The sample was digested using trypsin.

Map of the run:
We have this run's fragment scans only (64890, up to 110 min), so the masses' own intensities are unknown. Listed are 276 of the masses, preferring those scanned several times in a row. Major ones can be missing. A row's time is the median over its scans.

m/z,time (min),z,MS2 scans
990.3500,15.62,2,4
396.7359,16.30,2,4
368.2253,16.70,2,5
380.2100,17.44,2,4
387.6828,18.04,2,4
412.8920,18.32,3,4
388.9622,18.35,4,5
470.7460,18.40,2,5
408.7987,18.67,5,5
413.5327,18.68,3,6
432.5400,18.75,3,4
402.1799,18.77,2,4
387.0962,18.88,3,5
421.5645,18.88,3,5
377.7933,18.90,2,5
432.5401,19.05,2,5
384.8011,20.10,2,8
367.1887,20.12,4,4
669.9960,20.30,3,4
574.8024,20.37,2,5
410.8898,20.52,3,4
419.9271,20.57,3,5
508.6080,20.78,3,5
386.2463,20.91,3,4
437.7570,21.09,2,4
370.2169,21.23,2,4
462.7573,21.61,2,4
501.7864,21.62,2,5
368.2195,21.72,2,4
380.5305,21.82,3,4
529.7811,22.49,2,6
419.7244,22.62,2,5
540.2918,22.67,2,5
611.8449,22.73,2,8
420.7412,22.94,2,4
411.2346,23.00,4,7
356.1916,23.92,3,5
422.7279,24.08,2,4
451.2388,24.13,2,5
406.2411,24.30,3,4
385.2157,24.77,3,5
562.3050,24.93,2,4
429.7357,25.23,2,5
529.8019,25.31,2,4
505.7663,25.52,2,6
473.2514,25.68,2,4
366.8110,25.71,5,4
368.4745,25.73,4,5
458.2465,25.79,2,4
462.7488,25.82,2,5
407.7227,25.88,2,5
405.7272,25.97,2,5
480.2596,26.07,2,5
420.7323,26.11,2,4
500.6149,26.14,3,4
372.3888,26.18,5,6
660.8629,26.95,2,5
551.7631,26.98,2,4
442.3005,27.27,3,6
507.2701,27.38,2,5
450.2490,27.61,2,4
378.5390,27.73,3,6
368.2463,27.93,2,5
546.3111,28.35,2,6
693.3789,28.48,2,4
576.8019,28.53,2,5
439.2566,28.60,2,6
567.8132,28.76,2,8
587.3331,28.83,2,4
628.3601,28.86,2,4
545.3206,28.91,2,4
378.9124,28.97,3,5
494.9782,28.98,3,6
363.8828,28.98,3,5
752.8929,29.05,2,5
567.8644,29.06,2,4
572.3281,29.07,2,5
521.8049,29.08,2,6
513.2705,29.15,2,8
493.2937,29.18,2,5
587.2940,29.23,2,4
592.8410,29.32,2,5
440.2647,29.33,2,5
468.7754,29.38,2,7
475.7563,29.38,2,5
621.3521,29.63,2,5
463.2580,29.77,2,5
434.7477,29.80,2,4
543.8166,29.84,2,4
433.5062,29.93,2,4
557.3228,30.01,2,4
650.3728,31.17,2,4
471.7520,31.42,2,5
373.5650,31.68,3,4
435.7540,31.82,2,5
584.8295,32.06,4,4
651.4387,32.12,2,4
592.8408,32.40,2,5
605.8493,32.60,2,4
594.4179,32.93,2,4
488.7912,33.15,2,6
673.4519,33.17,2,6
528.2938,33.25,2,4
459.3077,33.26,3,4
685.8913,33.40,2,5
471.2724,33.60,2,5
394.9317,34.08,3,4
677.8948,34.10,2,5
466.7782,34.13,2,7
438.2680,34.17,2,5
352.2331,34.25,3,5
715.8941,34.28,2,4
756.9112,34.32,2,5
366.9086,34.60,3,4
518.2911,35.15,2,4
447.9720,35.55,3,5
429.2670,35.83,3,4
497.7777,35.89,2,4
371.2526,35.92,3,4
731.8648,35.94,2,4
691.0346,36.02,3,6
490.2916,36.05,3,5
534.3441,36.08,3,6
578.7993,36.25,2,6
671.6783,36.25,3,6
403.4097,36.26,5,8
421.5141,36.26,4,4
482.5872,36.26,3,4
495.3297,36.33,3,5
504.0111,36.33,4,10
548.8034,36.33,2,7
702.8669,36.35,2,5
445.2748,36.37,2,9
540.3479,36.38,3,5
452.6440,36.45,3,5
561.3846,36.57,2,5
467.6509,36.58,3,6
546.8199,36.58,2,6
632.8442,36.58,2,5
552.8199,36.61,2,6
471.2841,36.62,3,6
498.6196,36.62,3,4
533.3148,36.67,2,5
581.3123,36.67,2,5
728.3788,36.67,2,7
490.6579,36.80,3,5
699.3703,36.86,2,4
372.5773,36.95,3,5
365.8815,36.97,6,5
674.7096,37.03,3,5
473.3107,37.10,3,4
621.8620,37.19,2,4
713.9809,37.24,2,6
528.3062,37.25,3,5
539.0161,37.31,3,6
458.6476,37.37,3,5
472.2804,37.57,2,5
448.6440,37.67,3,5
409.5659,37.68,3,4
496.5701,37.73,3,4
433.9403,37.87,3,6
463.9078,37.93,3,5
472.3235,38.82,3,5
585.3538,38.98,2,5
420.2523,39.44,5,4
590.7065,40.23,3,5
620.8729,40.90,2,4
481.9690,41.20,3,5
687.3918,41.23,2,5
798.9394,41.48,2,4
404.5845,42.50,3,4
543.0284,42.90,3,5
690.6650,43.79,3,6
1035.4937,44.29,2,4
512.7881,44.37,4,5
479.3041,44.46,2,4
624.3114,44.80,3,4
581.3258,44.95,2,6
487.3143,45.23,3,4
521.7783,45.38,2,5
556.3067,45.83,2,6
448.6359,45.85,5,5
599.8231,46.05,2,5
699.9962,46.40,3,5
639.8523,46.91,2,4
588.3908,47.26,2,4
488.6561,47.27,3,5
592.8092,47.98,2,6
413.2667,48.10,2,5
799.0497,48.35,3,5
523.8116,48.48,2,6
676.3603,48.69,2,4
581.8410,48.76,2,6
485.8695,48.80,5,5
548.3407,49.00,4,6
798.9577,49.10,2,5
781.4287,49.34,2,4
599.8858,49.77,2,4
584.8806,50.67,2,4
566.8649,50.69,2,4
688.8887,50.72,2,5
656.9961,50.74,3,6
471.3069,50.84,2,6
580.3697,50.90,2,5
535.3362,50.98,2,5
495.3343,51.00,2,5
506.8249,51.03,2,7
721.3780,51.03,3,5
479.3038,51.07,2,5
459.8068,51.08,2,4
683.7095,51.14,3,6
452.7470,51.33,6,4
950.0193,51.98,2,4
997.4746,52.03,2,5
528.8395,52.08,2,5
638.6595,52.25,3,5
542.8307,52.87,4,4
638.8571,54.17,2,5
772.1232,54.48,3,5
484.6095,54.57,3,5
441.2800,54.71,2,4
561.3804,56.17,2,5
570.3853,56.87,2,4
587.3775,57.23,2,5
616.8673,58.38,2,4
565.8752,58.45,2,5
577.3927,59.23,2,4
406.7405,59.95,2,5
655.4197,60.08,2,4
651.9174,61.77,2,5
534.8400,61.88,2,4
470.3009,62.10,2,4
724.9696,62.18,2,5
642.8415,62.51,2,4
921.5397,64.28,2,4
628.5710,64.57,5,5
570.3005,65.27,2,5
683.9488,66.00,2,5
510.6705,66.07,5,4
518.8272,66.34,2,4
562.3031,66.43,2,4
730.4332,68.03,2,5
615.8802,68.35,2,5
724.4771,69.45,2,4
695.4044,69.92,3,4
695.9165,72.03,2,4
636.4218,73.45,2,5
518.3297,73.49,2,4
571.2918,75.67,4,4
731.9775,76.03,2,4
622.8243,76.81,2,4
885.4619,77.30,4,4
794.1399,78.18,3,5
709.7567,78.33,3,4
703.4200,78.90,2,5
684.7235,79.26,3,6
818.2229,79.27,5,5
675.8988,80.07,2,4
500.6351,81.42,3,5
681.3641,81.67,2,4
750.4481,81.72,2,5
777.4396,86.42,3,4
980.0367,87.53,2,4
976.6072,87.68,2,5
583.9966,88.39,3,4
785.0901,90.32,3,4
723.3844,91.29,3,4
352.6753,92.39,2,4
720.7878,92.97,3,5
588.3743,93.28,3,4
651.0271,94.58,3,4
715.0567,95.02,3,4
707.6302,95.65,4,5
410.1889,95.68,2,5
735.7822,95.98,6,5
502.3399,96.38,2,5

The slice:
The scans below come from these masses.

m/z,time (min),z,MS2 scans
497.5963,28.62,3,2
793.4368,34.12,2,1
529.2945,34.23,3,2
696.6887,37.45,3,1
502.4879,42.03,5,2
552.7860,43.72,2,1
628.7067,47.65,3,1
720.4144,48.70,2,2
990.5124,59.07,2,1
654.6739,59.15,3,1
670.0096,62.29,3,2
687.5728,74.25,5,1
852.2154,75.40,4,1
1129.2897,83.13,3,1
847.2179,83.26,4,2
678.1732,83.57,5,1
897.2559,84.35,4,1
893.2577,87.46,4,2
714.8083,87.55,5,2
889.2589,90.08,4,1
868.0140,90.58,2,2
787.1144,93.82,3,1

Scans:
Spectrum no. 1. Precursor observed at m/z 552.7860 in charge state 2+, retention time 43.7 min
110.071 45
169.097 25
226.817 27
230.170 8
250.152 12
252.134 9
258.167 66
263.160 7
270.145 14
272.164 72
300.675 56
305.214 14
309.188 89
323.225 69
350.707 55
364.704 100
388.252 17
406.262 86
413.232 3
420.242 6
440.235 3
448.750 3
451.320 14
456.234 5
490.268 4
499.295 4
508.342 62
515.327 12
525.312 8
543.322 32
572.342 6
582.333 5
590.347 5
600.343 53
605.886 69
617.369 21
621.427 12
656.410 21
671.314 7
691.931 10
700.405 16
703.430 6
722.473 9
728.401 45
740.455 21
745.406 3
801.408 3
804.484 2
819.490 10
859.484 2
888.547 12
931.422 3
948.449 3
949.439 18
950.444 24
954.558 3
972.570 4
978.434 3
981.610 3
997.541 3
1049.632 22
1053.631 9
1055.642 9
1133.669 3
Assigned peaks: no ion series assigned
Proposed peptide: no confident match

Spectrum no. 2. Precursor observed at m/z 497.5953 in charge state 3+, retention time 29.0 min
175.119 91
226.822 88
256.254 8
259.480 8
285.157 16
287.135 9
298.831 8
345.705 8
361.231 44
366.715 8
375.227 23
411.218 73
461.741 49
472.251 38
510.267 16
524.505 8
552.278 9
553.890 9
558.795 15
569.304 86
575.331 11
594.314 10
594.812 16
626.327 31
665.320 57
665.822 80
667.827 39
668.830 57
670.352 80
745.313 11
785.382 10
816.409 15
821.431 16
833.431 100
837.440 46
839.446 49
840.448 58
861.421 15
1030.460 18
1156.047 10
Assigned peaks:
* 175.119 = y1
* 472.251 = y4
* 569.304 = y5
* 285.157 = y5^2
* 670.352 = y6
* 785.382 = y7
* 1030.460 = y9
* 821.431 = b4
* 411.218 = b4^2
* 461.741 = b5^2
* 510.267 = b6^2
* 558.795 = b7^2
* 594.314 = b8^2
* 287.135 = y2-NH3
* 552.278 = y5-NH3
* 575.331 = b2-NH3
Proposed peptide: [+304.2071]-RMNDTPPAER - very high, 99%

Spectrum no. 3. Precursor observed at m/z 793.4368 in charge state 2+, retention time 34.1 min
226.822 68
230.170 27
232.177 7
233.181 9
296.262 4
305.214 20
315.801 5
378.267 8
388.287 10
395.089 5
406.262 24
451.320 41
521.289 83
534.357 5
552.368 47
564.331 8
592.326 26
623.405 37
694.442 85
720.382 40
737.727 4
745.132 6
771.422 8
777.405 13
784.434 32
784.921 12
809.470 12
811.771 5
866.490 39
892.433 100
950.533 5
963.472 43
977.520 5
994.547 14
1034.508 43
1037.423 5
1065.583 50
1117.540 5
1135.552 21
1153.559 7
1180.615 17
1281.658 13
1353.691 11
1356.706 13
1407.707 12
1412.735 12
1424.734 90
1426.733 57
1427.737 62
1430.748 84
Assigned peaks:
* 451.320 = y1
* 552.368 = y2
* 623.405 = y3
* 694.442 = y4
* 809.470 = y5
* 866.490 = y6
* 994.547 = y7
* 1065.583 = y8
* 1180.615 = y9
* 406.262 = b1
* 521.289 = b2
* 592.326 = b3
* 720.382 = b4
* 777.405 = b5
* 892.433 = b6
* 963.472 = b7
* 1034.508 = b8
* 1135.552 = b9
* 534.357 = y2-H2O
* 977.520 = y7-NH3
* 1117.540 = b9-H2O
* 378.267 = a1
* 564.331 = a3
* 784.434 = precursor-H2O^2
* 784.921 = precursor-NH3^2
* 305.214 = cleaved tag
Proposed peptide: [+304.2071]-TDAQGDAATK[+304.2071] - very high, 99%

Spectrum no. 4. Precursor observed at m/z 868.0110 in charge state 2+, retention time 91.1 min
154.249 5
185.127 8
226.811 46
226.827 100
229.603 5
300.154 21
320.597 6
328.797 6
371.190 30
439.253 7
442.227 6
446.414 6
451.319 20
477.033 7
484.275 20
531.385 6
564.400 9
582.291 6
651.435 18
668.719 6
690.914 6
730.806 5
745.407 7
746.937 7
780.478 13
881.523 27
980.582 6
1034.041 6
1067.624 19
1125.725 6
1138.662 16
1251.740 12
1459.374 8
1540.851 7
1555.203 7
Assigned peaks:
* 451.319 = y1
* 564.400 = y2
* 651.435 = y3
* 780.478 = y4
* 881.523 = y5
* 980.582 = y6
* 1067.624 = y7
* 1138.662 = y8
* 1251.740 = y9
* 185.127 = b2
* 300.154 = b3
* 371.190 = b4
* 484.275 = b5
Proposed peptide: ALDAIIASVTESLK[+304.2071] - very high, 99%

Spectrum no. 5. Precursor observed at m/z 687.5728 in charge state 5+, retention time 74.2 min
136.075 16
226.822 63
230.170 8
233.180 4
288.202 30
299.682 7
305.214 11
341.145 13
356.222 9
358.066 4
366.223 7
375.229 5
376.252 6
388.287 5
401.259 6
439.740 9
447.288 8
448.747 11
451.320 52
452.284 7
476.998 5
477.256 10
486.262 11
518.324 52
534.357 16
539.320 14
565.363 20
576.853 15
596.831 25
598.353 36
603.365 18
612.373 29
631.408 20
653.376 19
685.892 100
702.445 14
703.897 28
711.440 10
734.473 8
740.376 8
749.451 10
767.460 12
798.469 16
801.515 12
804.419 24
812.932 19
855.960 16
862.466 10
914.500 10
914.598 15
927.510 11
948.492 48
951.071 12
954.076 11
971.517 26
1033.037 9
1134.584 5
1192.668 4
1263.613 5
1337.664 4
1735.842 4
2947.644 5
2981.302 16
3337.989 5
Assigned peaks:
* 288.202 = y2
* 539.320 = y6^2
* 1192.668 = y7
* 596.831 = y7^2
* 653.376 = y8^2
* 703.897 = y9^2
* 812.932 = y10^2
* 862.466 = y11^2
* 948.492 = y13^2
* 376.252 = b1
* 447.288 = b2
* 518.324 = b3
* 631.408 = b4
* 702.445 = b5
* 801.515 = b6
* 914.598 = b7
* 576.853 = b9^2
* 612.373 = b10^2
* 685.892 = b11^2
* 855.960 = b15^2
* 804.419 = y10-NH3^2
* 603.365 = b10-H2O^2
* 341.145 = PAGD internal
* 305.214 = cleaved tag
Proposed peptide: [+304.2071]-AAAIAVIHTAM[+15.9949]PAGDVW[+31.9898]TIDQNK[+304.2071]DLR - high, 90%

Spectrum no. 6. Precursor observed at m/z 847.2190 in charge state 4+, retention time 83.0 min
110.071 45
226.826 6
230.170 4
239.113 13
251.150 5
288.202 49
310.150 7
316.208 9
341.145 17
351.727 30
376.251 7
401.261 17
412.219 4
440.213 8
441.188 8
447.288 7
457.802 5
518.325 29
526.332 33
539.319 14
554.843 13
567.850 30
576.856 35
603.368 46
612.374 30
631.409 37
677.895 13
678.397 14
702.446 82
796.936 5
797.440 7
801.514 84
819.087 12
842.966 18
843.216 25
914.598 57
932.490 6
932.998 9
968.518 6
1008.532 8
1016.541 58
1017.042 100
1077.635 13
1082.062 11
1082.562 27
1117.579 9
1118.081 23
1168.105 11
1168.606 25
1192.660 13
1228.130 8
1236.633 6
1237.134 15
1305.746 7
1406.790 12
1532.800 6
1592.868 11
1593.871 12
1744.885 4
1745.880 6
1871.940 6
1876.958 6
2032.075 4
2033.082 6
Relative to scan 5, the neutral mass is about 47.98 Da lighter. Recurring here: that scan's b5, b6, b7, b9^2, b10^2, y2, y6^2 and y7.
Assigned peaks:
* 288.202 = y2
* 1077.635 = y6
* 539.319 = y6^2
* 1192.660 = y7
* 1305.746 = y8
* 1406.790 = y9
* 1592.868 = y10
* 796.936 = y10^2
* 932.490 = y13^2
* 2032.075 = y15
* 1016.541 = y15^2
* 1082.062 = y16^2
* 1117.579 = y17^2
* 1168.105 = y18^2
* 1236.633 = y19^2
* 376.251 = b1
* 447.288 = b2
* 518.325 = b3
* 631.409 = b4
* 702.446 = b5
* 801.514 = b6
* 914.598 = b7
* 526.332 = b8^2
* 576.856 = b9^2
* 612.374 = b10^2
* 677.895 = b11^2
* 1228.130 = y19-NH3^2
* 567.850 = b9-H2O^2
* 603.368 = b10-H2O^2
* 842.966 = precursor-NH3^4
* 239.113 = HT internal
* 251.150 = IH internal
* 310.150 = HTA internal
* 341.145 = PAGD internal
* 440.213 = PAGDV internal
* 441.188 = HTAM internal
* 110.071 = imm. H
* 678.397 = b11^2 isotope
* 797.440 = y10^2 isotope
* 843.216 = precursor-NH3^4 isotope
* 932.998 = y13^2 isotope
* 1017.042 = y15^2 isotope
* 1082.562 = y16^2 isotope
* 1118.081 = y17^2 isotope
* 1168.606 = y18^2 isotope
* 1237.134 = y19^2 isotope
* 1593.871 = y10 isotope
* 2033.082 = y15 isotope
Proposed peptide: [+304.2071]-AAAIAVIHTAMPAGDVWTIDQNK[+304.2071]DLR - very high, 99%

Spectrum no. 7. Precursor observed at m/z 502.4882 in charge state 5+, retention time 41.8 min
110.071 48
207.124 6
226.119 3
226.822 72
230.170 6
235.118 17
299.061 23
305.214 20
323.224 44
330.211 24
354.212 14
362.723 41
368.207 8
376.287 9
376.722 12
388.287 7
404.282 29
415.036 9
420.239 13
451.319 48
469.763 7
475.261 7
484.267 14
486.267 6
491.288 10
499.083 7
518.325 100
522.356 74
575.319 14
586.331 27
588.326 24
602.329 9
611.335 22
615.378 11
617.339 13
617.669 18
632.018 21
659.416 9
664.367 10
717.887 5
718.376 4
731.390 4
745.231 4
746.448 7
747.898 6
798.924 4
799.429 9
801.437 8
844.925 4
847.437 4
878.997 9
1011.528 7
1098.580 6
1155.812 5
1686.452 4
Assigned peaks: no ion series assigned
Proposed peptide: no reliable match

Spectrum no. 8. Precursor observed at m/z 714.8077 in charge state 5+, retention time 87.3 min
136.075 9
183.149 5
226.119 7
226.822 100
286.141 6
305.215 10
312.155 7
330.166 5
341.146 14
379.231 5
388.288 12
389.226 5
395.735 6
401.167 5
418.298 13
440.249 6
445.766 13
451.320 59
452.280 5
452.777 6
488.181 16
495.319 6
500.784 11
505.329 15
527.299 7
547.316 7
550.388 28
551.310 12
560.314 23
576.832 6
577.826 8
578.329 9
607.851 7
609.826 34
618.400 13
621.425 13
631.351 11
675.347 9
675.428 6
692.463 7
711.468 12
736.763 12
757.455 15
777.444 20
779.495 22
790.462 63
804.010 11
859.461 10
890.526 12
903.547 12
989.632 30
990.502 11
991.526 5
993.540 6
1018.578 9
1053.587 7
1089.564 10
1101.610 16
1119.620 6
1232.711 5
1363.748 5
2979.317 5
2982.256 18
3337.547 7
Assigned peaks:
* 451.320 = y1
* 550.388 = y2
* 621.425 = y3
* 692.463 = y4
* 779.495 = y5
* 989.632 = y7
* 495.319 = y7^2
* 711.468 = y8^2
* 804.010 = y10^2
* 631.351 = y24^5
* 418.298 = b1
* 505.329 = b2
* 790.462 = b5
* 903.547 = b6
* 1018.578 = b7
* 1119.620 = b8
* 1232.711 = b9
* 1363.748 = b10
* 1101.610 = b8-H2O
* 286.141 = LGD internal
* 312.155 = LDT-H2O internal
* 330.166 = LDT internal
* 341.146 = PQD internal
* 401.167 = GDLD internal
* 440.249 = PISAA internal
* 488.181 = PQDM[+15.9949] internal
* 305.215 = cleaved tag
Proposed peptide: [+304.2071]-LSLGDLDTLMPQDM[+15.9949]INAK[+304.2071]PISAAVK[+304.2071] - high, 85%; [+304.2071]-LSLGDLDTLM[+15.9949]PQDMINAK[+304.2071]PISAAVK[+304.2071] - very low, 10%
The site of the modification is ambiguous.

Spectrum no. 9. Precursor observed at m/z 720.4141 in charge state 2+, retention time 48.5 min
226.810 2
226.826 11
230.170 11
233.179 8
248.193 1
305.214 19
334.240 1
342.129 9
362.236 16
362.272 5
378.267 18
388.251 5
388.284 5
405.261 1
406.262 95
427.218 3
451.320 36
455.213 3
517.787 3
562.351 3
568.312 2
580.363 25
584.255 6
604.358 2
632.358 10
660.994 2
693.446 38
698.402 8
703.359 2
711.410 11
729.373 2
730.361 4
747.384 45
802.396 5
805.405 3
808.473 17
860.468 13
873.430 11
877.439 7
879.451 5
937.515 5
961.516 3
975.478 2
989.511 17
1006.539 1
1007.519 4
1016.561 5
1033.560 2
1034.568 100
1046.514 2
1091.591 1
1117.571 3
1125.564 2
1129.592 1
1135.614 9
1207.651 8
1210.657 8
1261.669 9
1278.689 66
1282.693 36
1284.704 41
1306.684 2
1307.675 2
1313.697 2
Assigned peaks:
* 451.320 = y1
* 580.363 = y2
* 693.446 = y3
* 808.473 = y4
* 937.515 = y5
* 1034.568 = y6
* 517.787 = y6^2
* 406.262 = b1
* 632.358 = b3
* 747.384 = b4
* 860.468 = b5
* 989.511 = b6
* 562.351 = y2-H2O
* 1016.561 = y6-H2O
* 729.373 = b4-H2O
* 378.267 = a1
* 604.358 = a3
* 961.516 = a6
* 711.410 = precursor-H2O^2
* 342.129 = PED internal
* 455.213 = PEDI internal
* 584.255 = PEDIE internal
* 305.214 = cleaved tag
Proposed peptide: [+304.2071]-TPEDIEK[+304.2071] - very high, 99%

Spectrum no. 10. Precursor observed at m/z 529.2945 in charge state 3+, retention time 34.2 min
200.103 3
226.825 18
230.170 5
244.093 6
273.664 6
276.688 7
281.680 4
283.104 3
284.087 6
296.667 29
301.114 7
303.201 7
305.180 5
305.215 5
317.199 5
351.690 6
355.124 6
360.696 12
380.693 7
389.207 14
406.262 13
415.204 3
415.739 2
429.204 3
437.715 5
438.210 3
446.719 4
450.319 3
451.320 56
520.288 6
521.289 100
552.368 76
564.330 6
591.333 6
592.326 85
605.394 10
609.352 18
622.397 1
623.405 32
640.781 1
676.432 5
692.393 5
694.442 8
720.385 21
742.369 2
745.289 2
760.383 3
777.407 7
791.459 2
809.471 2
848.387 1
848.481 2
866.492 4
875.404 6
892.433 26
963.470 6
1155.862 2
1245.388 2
Same neutral mass as scan 3, at another charge and at about the same time. Recurring here: that scan's b6, b7, y1, y2, y3, y4, y5 and y6.
Assigned peaks:
* 451.320 = y1
* 552.368 = y2
* 276.688 = y2^2
* 623.405 = y3
* 694.442 = y4
* 809.471 = y5
* 866.492 = y6
* 406.262 = b1
* 521.289 = b2
* 592.326 = b3
* 720.385 = b4
* 777.407 = b5
* 892.433 = b6
* 963.470 = b7
* 605.394 = y3-H2O
* 303.201 = y3-H2O^2
* 676.432 = y4-H2O
* 791.459 = y5-H2O
* 848.481 = y6-H2O
* 760.383 = b5-NH3
* 875.404 = b6-NH3
* 564.330 = a3
* 692.393 = a4
* 200.103 = AQ internal
* 244.093 = GDA internal
* 301.114 = QGD internal
* 305.215 = cleaved tag
Proposed peptide: [+304.2071]-TDAQGDAATK[+304.2071] - very high, 99%

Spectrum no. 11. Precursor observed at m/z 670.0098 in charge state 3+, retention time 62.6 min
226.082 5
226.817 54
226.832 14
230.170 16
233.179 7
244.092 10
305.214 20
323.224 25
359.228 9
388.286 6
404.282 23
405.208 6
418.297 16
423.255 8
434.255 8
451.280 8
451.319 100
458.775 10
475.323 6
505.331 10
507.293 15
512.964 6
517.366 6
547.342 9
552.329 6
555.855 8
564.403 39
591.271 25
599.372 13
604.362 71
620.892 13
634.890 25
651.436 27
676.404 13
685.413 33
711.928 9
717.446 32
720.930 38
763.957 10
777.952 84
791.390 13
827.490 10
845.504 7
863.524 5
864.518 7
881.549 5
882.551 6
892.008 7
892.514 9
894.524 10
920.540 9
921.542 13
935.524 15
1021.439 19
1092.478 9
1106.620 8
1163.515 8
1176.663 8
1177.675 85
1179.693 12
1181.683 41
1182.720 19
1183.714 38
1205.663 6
Assigned peaks:
* 405.208 = y3
* 591.271 = y5
* 791.390 = y7
* 1021.439 = y9
* 1092.478 = y10
* 1163.515 = y11
* 434.255 = b1
* 547.342 = b2
* 604.362 = b3
* 717.446 = b4
* 845.504 = b5
* 827.490 = b5-H2O
* 305.214 = cleaved tag
Proposed peptide: [+304.2071]-ELGIQAAS[+27.9949]DTVGETER - high, 85%

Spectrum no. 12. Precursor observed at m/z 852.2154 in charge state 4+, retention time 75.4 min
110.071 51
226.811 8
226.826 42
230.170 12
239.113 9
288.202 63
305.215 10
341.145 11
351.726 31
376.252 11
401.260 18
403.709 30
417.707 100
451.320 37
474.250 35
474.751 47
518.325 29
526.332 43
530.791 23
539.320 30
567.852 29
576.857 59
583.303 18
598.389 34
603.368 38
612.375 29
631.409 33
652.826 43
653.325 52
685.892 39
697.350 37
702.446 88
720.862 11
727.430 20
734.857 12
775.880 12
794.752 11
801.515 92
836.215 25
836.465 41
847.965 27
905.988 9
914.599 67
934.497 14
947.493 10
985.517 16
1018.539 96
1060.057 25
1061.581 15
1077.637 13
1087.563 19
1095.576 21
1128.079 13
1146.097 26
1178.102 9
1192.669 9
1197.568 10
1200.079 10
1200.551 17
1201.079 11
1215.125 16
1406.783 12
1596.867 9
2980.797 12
Against scan 6, this peptide measures about 19.99 Da heavier. The peaks in common include that scan's b8^2, b9^2, b10^2, y2, y6, y6^2, y7 and y9. Shifted by that mass, divided by the ion's charge: scan 6's y18^2 to 1178.102.
Assigned peaks:
* 288.202 = y2
* 1077.637 = y6
* 539.320 = y6^2
* 1192.669 = y7
* 1406.783 = y9
* 1596.867 = y10
* 905.988 = y12^2
* 934.497 = y13^2
* 1018.539 = y15^2
* 1178.102 = y18^2
* 376.252 = b1
* 518.325 = b3
* 631.409 = b4
* 702.446 = b5
* 801.515 = b6
* 914.599 = b7
* 526.332 = b8^2
* 576.857 = b9^2
* 612.375 = b10^2
* 685.892 = b11^2
* 1146.097 = y18-CH4SO^2
* 567.852 = b9-H2O^2
* 603.368 = b10-H2O^2
* 836.215 = precursor-CH4SO^4
* 847.965 = precursor-NH3^4
* 239.113 = HT internal
* 341.145 = PAGD internal
* 110.071 = imm. H
* 305.215 = cleaved tag
* 836.465 = precursor-CH4SO^4 isotope
Proposed peptide: [+304.2071]-AAAIAVIHTAM[+15.9949]PAGDVW[+3.9949]TIDQNK[+304.2071]DLR - high, 90%

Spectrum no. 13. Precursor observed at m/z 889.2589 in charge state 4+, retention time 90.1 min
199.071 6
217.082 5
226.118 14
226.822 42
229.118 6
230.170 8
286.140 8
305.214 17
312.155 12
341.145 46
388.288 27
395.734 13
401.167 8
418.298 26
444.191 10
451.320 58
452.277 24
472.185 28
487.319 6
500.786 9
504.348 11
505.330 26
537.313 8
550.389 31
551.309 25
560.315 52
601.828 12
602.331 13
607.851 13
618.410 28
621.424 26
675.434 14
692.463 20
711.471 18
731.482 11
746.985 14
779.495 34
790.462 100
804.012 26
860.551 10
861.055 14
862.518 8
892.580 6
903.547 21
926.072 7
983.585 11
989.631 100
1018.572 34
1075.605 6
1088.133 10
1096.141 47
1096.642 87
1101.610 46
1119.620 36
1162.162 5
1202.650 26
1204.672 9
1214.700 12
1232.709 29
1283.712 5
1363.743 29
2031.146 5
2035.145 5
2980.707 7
Compared with scan 8, the neutral mass is about 16.00 Da lighter. The peaks in common include that scan's y1, y2, y3, y4, y5, y7, y8^2 and y10^2.
Assigned peaks:
* 451.320 = y1
* 550.389 = y2
* 621.424 = y3
* 692.463 = y4
* 779.495 = y5
* 892.580 = y6
* 989.631 = y7
* 711.471 = y8^2
* 746.985 = y9^2
* 804.012 = y10^2
* 860.551 = y11^2
* 926.072 = y12^2
* 983.585 = y13^2
* 1096.141 = y15^2
* 418.298 = b1
* 505.330 = b2
* 618.410 = b3
* 675.434 = b4
* 790.462 = b5
* 903.547 = b6
* 1018.572 = b7
* 1119.620 = b8
* 1232.709 = b9
* 1363.743 = b10
* 487.319 = b2-H2O
* 1101.610 = b8-H2O
* 1214.700 = b9-H2O
* 199.071 = DT-H2O internal
* 217.082 = DT internal
* 226.118 = PQ internal
* 229.118 = DL internal
* 286.140 = LGD internal
* 341.145 = PQD internal
* 401.167 = GDLD internal
* 472.185 = MPQD internal
* 504.348 = AK[+304.2071] internal
* 305.214 = cleaved tag
* 861.055 = y11^2 isotope
* 1096.642 = y15^2 isotope
Proposed peptide: [+304.2071]-LSLGDLDTLMPQDMINAK[+304.2071]PISAAVK[+304.2071] - very high, 99%

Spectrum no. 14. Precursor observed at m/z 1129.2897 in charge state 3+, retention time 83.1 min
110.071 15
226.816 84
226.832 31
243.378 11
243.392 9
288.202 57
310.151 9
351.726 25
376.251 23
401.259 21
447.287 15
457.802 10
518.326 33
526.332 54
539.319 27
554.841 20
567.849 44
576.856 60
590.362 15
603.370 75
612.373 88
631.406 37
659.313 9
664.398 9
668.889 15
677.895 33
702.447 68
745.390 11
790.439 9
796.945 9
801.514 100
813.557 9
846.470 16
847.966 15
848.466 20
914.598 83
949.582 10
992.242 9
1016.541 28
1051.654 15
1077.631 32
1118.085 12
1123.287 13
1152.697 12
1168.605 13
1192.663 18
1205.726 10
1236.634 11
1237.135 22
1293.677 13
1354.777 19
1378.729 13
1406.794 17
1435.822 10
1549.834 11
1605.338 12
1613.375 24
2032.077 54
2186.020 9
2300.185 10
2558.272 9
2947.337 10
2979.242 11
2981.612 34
Same neutral mass as scan 6, in a different charge state and at about the same time. Shared peaks include scan 6's y6, y6^2, y7, y9, y10^2, y15, y15^2 and y19^2.
Assigned peaks:
* 288.202 = y2
* 949.582 = y5
* 1077.631 = y6
* 539.319 = y6^2
* 1192.663 = y7
* 1406.794 = y9
* 796.945 = y10^2
* 846.470 = y11^2
* 2032.077 = y15
* 1016.541 = y15^2
* 1236.634 = y19^2
* 376.251 = b1
* 447.287 = b2
* 518.326 = b3
* 631.406 = b4
* 702.447 = b5
* 801.514 = b6
* 914.598 = b7
* 1051.654 = b8
* 526.332 = b8^2
* 1152.697 = b9
* 576.856 = b9^2
* 612.373 = b10^2
* 1354.777 = b11
* 677.895 = b11^2
* 847.966 = b15^2
* 1549.834 = b24^2
* 567.849 = b9-H2O^2
* 1205.726 = b10-H2O
* 603.370 = b10-H2O^2
* 668.889 = b11-H2O^2
* 1123.287 = precursor-H2O^3
* 310.151 = HTA internal
* 790.439 = DQNK[+304.2071] internal
* 110.071 = imm. H
* 848.466 = b15^2 isotope
* 1237.135 = y19^2 isotope
Proposed peptide: [+304.2071]-AAAIAVIHTAMPAGDVWTIDQNK[+304.2071]DLR - very high, 99%

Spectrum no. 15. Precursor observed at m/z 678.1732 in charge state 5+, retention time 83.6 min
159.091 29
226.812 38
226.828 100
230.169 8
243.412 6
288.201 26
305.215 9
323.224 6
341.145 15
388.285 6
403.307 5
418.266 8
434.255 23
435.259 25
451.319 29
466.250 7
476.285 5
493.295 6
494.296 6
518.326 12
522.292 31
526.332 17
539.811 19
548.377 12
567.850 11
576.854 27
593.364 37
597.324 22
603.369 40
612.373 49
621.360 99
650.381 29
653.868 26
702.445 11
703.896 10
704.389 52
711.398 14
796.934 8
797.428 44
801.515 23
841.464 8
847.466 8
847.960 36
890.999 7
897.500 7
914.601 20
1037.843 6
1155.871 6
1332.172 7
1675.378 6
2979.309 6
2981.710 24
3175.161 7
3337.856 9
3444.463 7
Compared with scan 14, the neutral mass is about 0.98 Da heavier. The peaks in common include that scan's b5, b6, b7, b8^2, b9^2, b10^2, b15^2 and y2. Shifted by that mass, divided by the ion's charge: that scan's y6^2 to 539.811, y10^2 to 797.428.
Assigned peaks:
* 288.201 = y2
* 418.266 = y4^2
* 539.811 = y6^2
* 597.324 = y7^2
* 653.868 = y8^2
* 704.389 = y9^2
* 797.428 = y10^2
* 518.326 = b3
* 702.445 = b5
* 801.515 = b6
* 914.601 = b7
* 526.332 = b8^2
* 576.854 = b9^2
* 612.373 = b10^2
* 847.960 = b15^2
* 897.500 = b16^2
* 567.850 = b9-H2O^2
* 603.369 = b10-H2O^2
* 847.466 = precursor^4
* 341.145 = PAGD internal
* 159.091 = imm. W
* 305.215 = cleaved tag
Proposed peptide: [+304.2071]-AAAIAVIHTAMPAGDVWTIDQN[+0.9840]K[+304.2071]DLR - moderate, 75%; [+304.2071]-AAAIAVIHTAMPAGDVWTIDQ[+0.9840]NK[+304.2071]DLR - very low, 25%
The site of the modification is ambiguous.

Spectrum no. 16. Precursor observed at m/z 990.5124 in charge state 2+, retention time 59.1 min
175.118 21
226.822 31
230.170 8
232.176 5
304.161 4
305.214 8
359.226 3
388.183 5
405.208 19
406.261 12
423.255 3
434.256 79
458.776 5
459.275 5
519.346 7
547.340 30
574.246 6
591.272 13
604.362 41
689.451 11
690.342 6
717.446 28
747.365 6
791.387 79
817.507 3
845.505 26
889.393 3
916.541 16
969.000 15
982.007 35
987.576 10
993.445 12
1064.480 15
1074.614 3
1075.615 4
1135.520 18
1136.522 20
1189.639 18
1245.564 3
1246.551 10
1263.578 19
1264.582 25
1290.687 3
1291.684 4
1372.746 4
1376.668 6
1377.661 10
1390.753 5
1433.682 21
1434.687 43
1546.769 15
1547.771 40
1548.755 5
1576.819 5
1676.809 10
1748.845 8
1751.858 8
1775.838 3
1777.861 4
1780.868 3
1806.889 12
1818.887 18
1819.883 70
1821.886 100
Against scan 11, the neutral mass is about 28.00 Da lighter. The peaks in common include that scan's b1, b2, b3, b4, b5, y3, y5 and y7. Moved by the same mass: that scan's y9 to 993.445, y10 to 1064.480, y11 to 1135.520.
Assigned peaks:
* 175.118 = y1
* 304.161 = y2
* 405.208 = y3
* 591.272 = y5
* 690.342 = y6
* 791.387 = y7
* 993.445 = y9
* 1064.480 = y10
* 1135.520 = y11
* 1263.578 = y12
* 1376.668 = y13
* 1433.682 = y14
* 1546.769 = y15
* 434.256 = b1
* 547.340 = b2
* 604.362 = b3
* 717.446 = b4
* 845.505 = b5
* 916.541 = b6
* 987.576 = b7
* 1074.614 = b8
* 1189.639 = b9
* 1290.687 = b10
* 388.183 = y3-NH3
* 574.246 = y5-NH3
* 889.393 = y8-NH3
* 1245.564 = y12-H2O
* 1246.551 = y12-NH3
* 406.261 = a1
* 519.346 = a2
* 689.451 = a4
* 817.507 = a5
* 982.007 = precursor-NH3^2
* 305.214 = cleaved tag
* 1075.615 = b8 isotope
* 1136.522 = y11 isotope
* 1264.582 = y12 isotope
* 1291.684 = b10 isotope
Proposed peptide: [+304.2071]-ELGIQAASDTVGETER - very high, 99%

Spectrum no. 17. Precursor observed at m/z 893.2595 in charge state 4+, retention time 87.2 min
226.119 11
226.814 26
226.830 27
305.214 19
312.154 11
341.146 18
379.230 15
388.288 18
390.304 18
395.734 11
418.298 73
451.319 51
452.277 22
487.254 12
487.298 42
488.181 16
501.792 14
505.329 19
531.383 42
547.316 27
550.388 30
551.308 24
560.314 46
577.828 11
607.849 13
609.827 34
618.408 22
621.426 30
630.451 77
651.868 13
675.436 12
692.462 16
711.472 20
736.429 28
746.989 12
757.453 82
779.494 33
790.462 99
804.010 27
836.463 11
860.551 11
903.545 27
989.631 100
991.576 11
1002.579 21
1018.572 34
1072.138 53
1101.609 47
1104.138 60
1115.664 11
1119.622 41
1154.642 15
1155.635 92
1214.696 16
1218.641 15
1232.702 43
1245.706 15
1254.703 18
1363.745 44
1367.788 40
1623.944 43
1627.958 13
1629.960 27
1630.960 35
Same neutral mass as scan 8, at another charge and at about the same time. Recurring here: scan 8's y1, y2, y3, y4, y5, y7, y8^2 and y10^2.
Assigned peaks:
* 451.319 = y1
* 550.388 = y2
* 621.426 = y3
* 692.462 = y4
* 779.494 = y5
* 989.631 = y7
* 711.472 = y8^2
* 746.989 = y9^2
* 804.010 = y10^2
* 860.551 = y11^2
* 991.576 = y13^2
* 1104.138 = y15^2
* 736.429 = y15^3
* 418.298 = b1
* 505.329 = b2
* 618.408 = b3
* 675.436 = b4
* 790.462 = b5
* 903.545 = b6
* 1018.572 = b7
* 1119.622 = b8
* 1232.702 = b9
* 1363.745 = b10
* 1072.138 = y15-CH4SO^2
* 1101.609 = b8-H2O
* 1214.696 = b9-H2O
* 390.304 = a1
* 226.119 = PQ internal
* 341.146 = PQD internal
* 488.181 = PQDM[+15.9949] internal
* 305.214 = cleaved tag
Proposed peptide: [+304.2071]-LSLGDLDTLMPQDM[+15.9949]INAK[+304.2071]PISAAVK[+304.2071] - very high, 99%
Probable second peptide in the scan: [+304.2071]-ILVPLTIEDAQIR (2+, m/z 893.04): y4 487.298, b2 531.383, b3 630.451, y10 1155.635, y11 1254.703, y12 1367.788

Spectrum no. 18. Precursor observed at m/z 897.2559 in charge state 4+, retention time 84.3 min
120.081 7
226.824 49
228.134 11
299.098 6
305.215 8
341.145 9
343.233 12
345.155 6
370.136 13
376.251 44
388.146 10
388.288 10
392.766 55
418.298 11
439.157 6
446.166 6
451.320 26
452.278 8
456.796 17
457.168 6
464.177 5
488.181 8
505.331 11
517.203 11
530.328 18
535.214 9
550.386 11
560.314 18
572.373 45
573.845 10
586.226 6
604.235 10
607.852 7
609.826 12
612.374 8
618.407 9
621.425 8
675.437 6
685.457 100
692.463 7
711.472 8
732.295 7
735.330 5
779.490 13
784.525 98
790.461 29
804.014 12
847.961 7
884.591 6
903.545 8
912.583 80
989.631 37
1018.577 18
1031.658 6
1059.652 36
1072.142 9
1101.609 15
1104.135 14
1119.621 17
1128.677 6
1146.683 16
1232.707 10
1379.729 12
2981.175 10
Compared with scan 17, the neutral mass is about 15.99 Da heavier. The peaks in common include that scan's y2, y3, y4, y5, y7, y8^2, y10^2 and y15^2. Moved by the same mass: that scan's b10 to 1379.729.
Assigned peaks:
* 451.320 = y1
* 550.386 = y2
* 621.425 = y3
* 692.463 = y4
* 779.490 = y5
* 989.631 = y7
* 711.472 = y8^2
* 804.014 = y10^2
* 1104.135 = y15^2
* 418.298 = b1
* 505.331 = b2
* 675.437 = b4
* 790.461 = b5
* 903.545 = b6
* 1018.577 = b7
* 1119.621 = b8
* 1232.707 = b9
* 1379.729 = b10
* 1072.142 = y15-CH4SO^2
* 1101.609 = b8-H2O
* 341.145 = PQD internal
* 488.181 = M[+15.9949]PQD internal
* 305.215 = cleaved tag
Proposed peptide: [+304.2071]-LSLGDLDTLM[+15.9949]PQDM[+15.9949]INAK[+304.2071]PISAAVK[+304.2071] - very high, 99%

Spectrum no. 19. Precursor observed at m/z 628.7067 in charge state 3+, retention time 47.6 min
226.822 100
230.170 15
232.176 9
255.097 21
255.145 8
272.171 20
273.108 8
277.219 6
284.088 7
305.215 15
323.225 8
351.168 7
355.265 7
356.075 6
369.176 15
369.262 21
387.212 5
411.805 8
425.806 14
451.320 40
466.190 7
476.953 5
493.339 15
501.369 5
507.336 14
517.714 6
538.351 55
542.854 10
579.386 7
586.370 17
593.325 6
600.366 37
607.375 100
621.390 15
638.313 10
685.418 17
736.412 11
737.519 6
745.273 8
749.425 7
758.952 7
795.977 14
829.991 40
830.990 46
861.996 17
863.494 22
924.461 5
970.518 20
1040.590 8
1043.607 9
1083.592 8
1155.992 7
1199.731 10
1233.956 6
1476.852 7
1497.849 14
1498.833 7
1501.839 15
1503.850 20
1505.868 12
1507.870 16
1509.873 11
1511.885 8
Assigned peaks:
* 451.320 = y1
* 538.351 = y2
* 737.519 = b1
* 369.262 = b1^2
* 425.806 = b2^2
* 507.336 = b3^2
* 542.854 = b4^2
* 1199.731 = b5
* 600.366 = b5^2
* 621.390 = y3-CH4SO
* 736.412 = y4-CH4SO
* 970.518 = y6-CH4SO
* 607.375 = precursor-CH4SO^3
* 305.215 = cleaved tag
Proposed peptide: [+304.2071]-K[+304.2071]IYADM[+15.9949]SK[+304.2071] - very high, 99%

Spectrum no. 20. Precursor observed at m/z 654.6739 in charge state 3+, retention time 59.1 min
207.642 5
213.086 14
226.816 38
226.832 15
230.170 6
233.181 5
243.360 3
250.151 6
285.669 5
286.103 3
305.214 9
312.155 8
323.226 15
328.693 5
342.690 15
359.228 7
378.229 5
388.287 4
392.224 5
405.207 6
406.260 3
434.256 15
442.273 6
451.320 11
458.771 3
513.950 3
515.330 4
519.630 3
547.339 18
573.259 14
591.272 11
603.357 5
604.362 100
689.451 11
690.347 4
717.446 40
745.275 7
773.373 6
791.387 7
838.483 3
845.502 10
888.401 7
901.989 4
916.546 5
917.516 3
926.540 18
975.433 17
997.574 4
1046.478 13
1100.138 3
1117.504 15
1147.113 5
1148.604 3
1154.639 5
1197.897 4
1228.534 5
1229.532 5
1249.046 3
Against scan 16, this peptide measures about 18.01 Da lighter. Shared peaks include that scan's b3, b4, b5, b6, y3, y5, y6 and y7. Moved by the same mass: that scan's y9 to 975.433, y10 to 1046.478, y11 to 1117.504.
Assigned peaks:
* 405.207 = y3
* 591.272 = y5
* 690.347 = y6
* 791.387 = y7
* 888.401 = y8
* 975.433 = y9
* 1046.478 = y10
* 1117.504 = y11
* 434.256 = b1
* 547.339 = b2
* 604.362 = b3
* 717.446 = b4
* 845.502 = b5
* 916.546 = b6
* 573.259 = y5-H2O
* 773.373 = y7-H2O
* 1228.534 = y12-NH3
* 406.260 = a1
* 689.451 = a4
* 286.103 = SD[-18.0106]T internal
* 305.214 = cleaved tag
* 1229.532 = y12-NH3 isotope
Proposed peptide: [+304.2071]-ELGIQAASD[-18.0106]TVGETER - moderate, 65%; [+304.2071]-ELGIQAAS[-18.0106]DTVGETER - very low, 10%; [+304.2071]-ELGIQAASDT[-18.0106]VGETER - very low, 10%
The site of the modification is ambiguous.

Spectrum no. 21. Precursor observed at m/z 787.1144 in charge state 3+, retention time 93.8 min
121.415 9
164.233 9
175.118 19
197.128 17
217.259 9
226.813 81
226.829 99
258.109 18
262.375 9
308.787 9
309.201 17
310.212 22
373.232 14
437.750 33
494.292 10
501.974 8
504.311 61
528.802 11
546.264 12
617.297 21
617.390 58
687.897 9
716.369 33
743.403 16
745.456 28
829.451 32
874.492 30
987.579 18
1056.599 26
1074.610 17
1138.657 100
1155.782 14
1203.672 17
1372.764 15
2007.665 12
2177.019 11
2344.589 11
Assigned peaks:
* 175.118 = y1
* 546.264 = y5
* 617.297 = y6
* 716.369 = y7
* 829.451 = y8
* 1138.657 = y11
* 1372.764 = y13
* 504.311 = b3
* 617.390 = b4
* 745.456 = b5
* 874.492 = b6
* 987.579 = b7
* 1074.610 = b8
* 1056.599 = b8-H2O
* 1203.672 = b9-H2O
* 197.128 = PV internal
* 258.109 = QE internal
* 310.212 = PVL internal
Proposed peptide: [+304.2071]-GAALQELSFPVLIVAAANDR - very high, 99%

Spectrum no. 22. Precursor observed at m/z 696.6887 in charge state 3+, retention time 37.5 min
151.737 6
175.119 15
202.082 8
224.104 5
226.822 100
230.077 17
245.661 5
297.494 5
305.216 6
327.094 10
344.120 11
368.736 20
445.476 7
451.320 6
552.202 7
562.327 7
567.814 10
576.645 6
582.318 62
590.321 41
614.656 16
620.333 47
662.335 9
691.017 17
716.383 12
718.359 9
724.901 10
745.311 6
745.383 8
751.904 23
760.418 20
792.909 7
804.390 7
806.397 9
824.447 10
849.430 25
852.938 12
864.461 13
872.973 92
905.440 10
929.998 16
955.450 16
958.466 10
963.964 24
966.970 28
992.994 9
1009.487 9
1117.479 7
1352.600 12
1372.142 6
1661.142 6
Assigned peaks:
* 175.119 = y1
* 368.736 = y3^2
* 567.814 = y6^2
* 724.901 = y9^2
* 760.418 = y10^2
* 824.447 = y11^2
* 872.973 = y12^2
* 582.318 = y12^3
* 929.998 = y13^2
* 620.333 = y13^3
* 230.077 = b2
* 344.120 = b3
* 1352.600 = b12
* 716.383 = y9-NH3^2
* 751.904 = y10-NH3^2
* 864.461 = y12-NH3^2
* 327.094 = b3-NH3
* 552.202 = b5-NH3
* 202.082 = a2
* 691.017 = precursor-NH3^3
* 305.216 = cleaved tag
Proposed peptide: NDNPQAASRPWDK[+304.2071]ER - very high, 99%

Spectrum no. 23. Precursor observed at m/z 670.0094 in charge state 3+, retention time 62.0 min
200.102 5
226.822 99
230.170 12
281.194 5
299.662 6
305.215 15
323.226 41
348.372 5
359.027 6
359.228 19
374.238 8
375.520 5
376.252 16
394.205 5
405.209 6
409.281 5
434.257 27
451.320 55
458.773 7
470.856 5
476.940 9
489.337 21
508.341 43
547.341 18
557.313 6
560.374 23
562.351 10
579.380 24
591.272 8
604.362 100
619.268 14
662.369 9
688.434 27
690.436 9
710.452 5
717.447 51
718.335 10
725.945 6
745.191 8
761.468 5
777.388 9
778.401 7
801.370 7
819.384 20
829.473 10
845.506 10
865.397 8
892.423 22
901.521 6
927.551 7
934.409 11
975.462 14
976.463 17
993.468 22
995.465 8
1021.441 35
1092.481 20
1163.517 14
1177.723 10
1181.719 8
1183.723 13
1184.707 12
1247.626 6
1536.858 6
The same precursor as scan 11. A modification may sit on another residue here, which would move the fragments between the two sites. Recurring here: that scan's b1, b2, b3, b4, b5, y9, y10 and y11.
Assigned peaks:
* 619.268 = y5
* 718.335 = y6
* 819.384 = y7
* 934.409 = y8
* 1021.441 = y9
* 1092.481 = y10
* 1163.517 = y11
* 434.257 = b1
* 547.341 = b2
* 604.362 = b3
* 717.447 = b4
* 845.506 = b5
* 801.370 = y7-H2O
* 305.215 = cleaved tag
Proposed peptide: [+304.2071]-ELGIQAASDTVGET[+27.9949]ER - low, 50%; [+304.2071]-ELGIQAASDT[+27.9949]VGETER - very low, 10%
The site of the modification is ambiguous.

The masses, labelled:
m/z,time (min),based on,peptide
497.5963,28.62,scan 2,[+304.2071]-RMNDTPPAER
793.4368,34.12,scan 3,[+304.2071]-TDAQGDAATK[+304.2071]
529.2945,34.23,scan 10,[+304.2071]-TDAQGDAATK[+304.2071]
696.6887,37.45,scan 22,NDNPQAASRPWDK[+304.2071]ER
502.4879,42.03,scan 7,no label
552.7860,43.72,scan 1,no label
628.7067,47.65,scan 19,[+304.2071]-K[+304.2071]IYADM[+15.9949]SK[+304.2071]
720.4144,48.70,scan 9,[+304.2071]-TPEDIEK[+304.2071]
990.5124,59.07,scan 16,[+304.2071]-ELGIQAASDTVGETER
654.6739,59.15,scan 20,[+304.2071]-ELGIQAASD[-18.0106]TVGETER (site uncertain)
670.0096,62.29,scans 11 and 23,[+304.2071]-ELGIQAAS[+27.9949]DTVGETER
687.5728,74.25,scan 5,[+304.2071]-AAAIAVIHTAM[+15.9949]PAGDVW[+31.9898]TIDQNK[+304.2071]DLR
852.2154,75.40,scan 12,[+304.2071]-AAAIAVIHTAM[+15.9949]PAGDVW[+3.9949]TIDQNK[+304.2071]DLR
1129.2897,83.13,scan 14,[+304.2071]-AAAIAVIHTAMPAGDVWTIDQNK[+304.2071]DLR
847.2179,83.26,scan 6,[+304.2071]-AAAIAVIHTAMPAGDVWTIDQNK[+304.2071]DLR
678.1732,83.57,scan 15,[+304.2071]-AAAIAVIHTAMPAGDVWTIDQN[+0.9840]K[+304.2071]DLR (site uncertain)
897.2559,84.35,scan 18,[+304.2071]-LSLGDLDTLM[+15.9949]PQDM[+15.9949]INAK[+304.2071]PISAAVK[+304.2071]
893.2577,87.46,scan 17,[+304.2071]-LSLGDLDTLMPQDM[+15.9949]INAK[+304.2071]PISAAVK[+304.2071]
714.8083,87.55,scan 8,[+304.2071]-LSLGDLDTLMPQDM[+15.9949]INAK[+304.2071]PISAAVK[+304.2071] (site uncertain)
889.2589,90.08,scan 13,[+304.2071]-LSLGDLDTLMPQDMINAK[+304.2071]PISAAVK[+304.2071]
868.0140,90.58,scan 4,ALDAIIASVTESLK[+304.2071]
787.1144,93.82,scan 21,[+304.2071]-GAALQELSFPVLIVAAANDR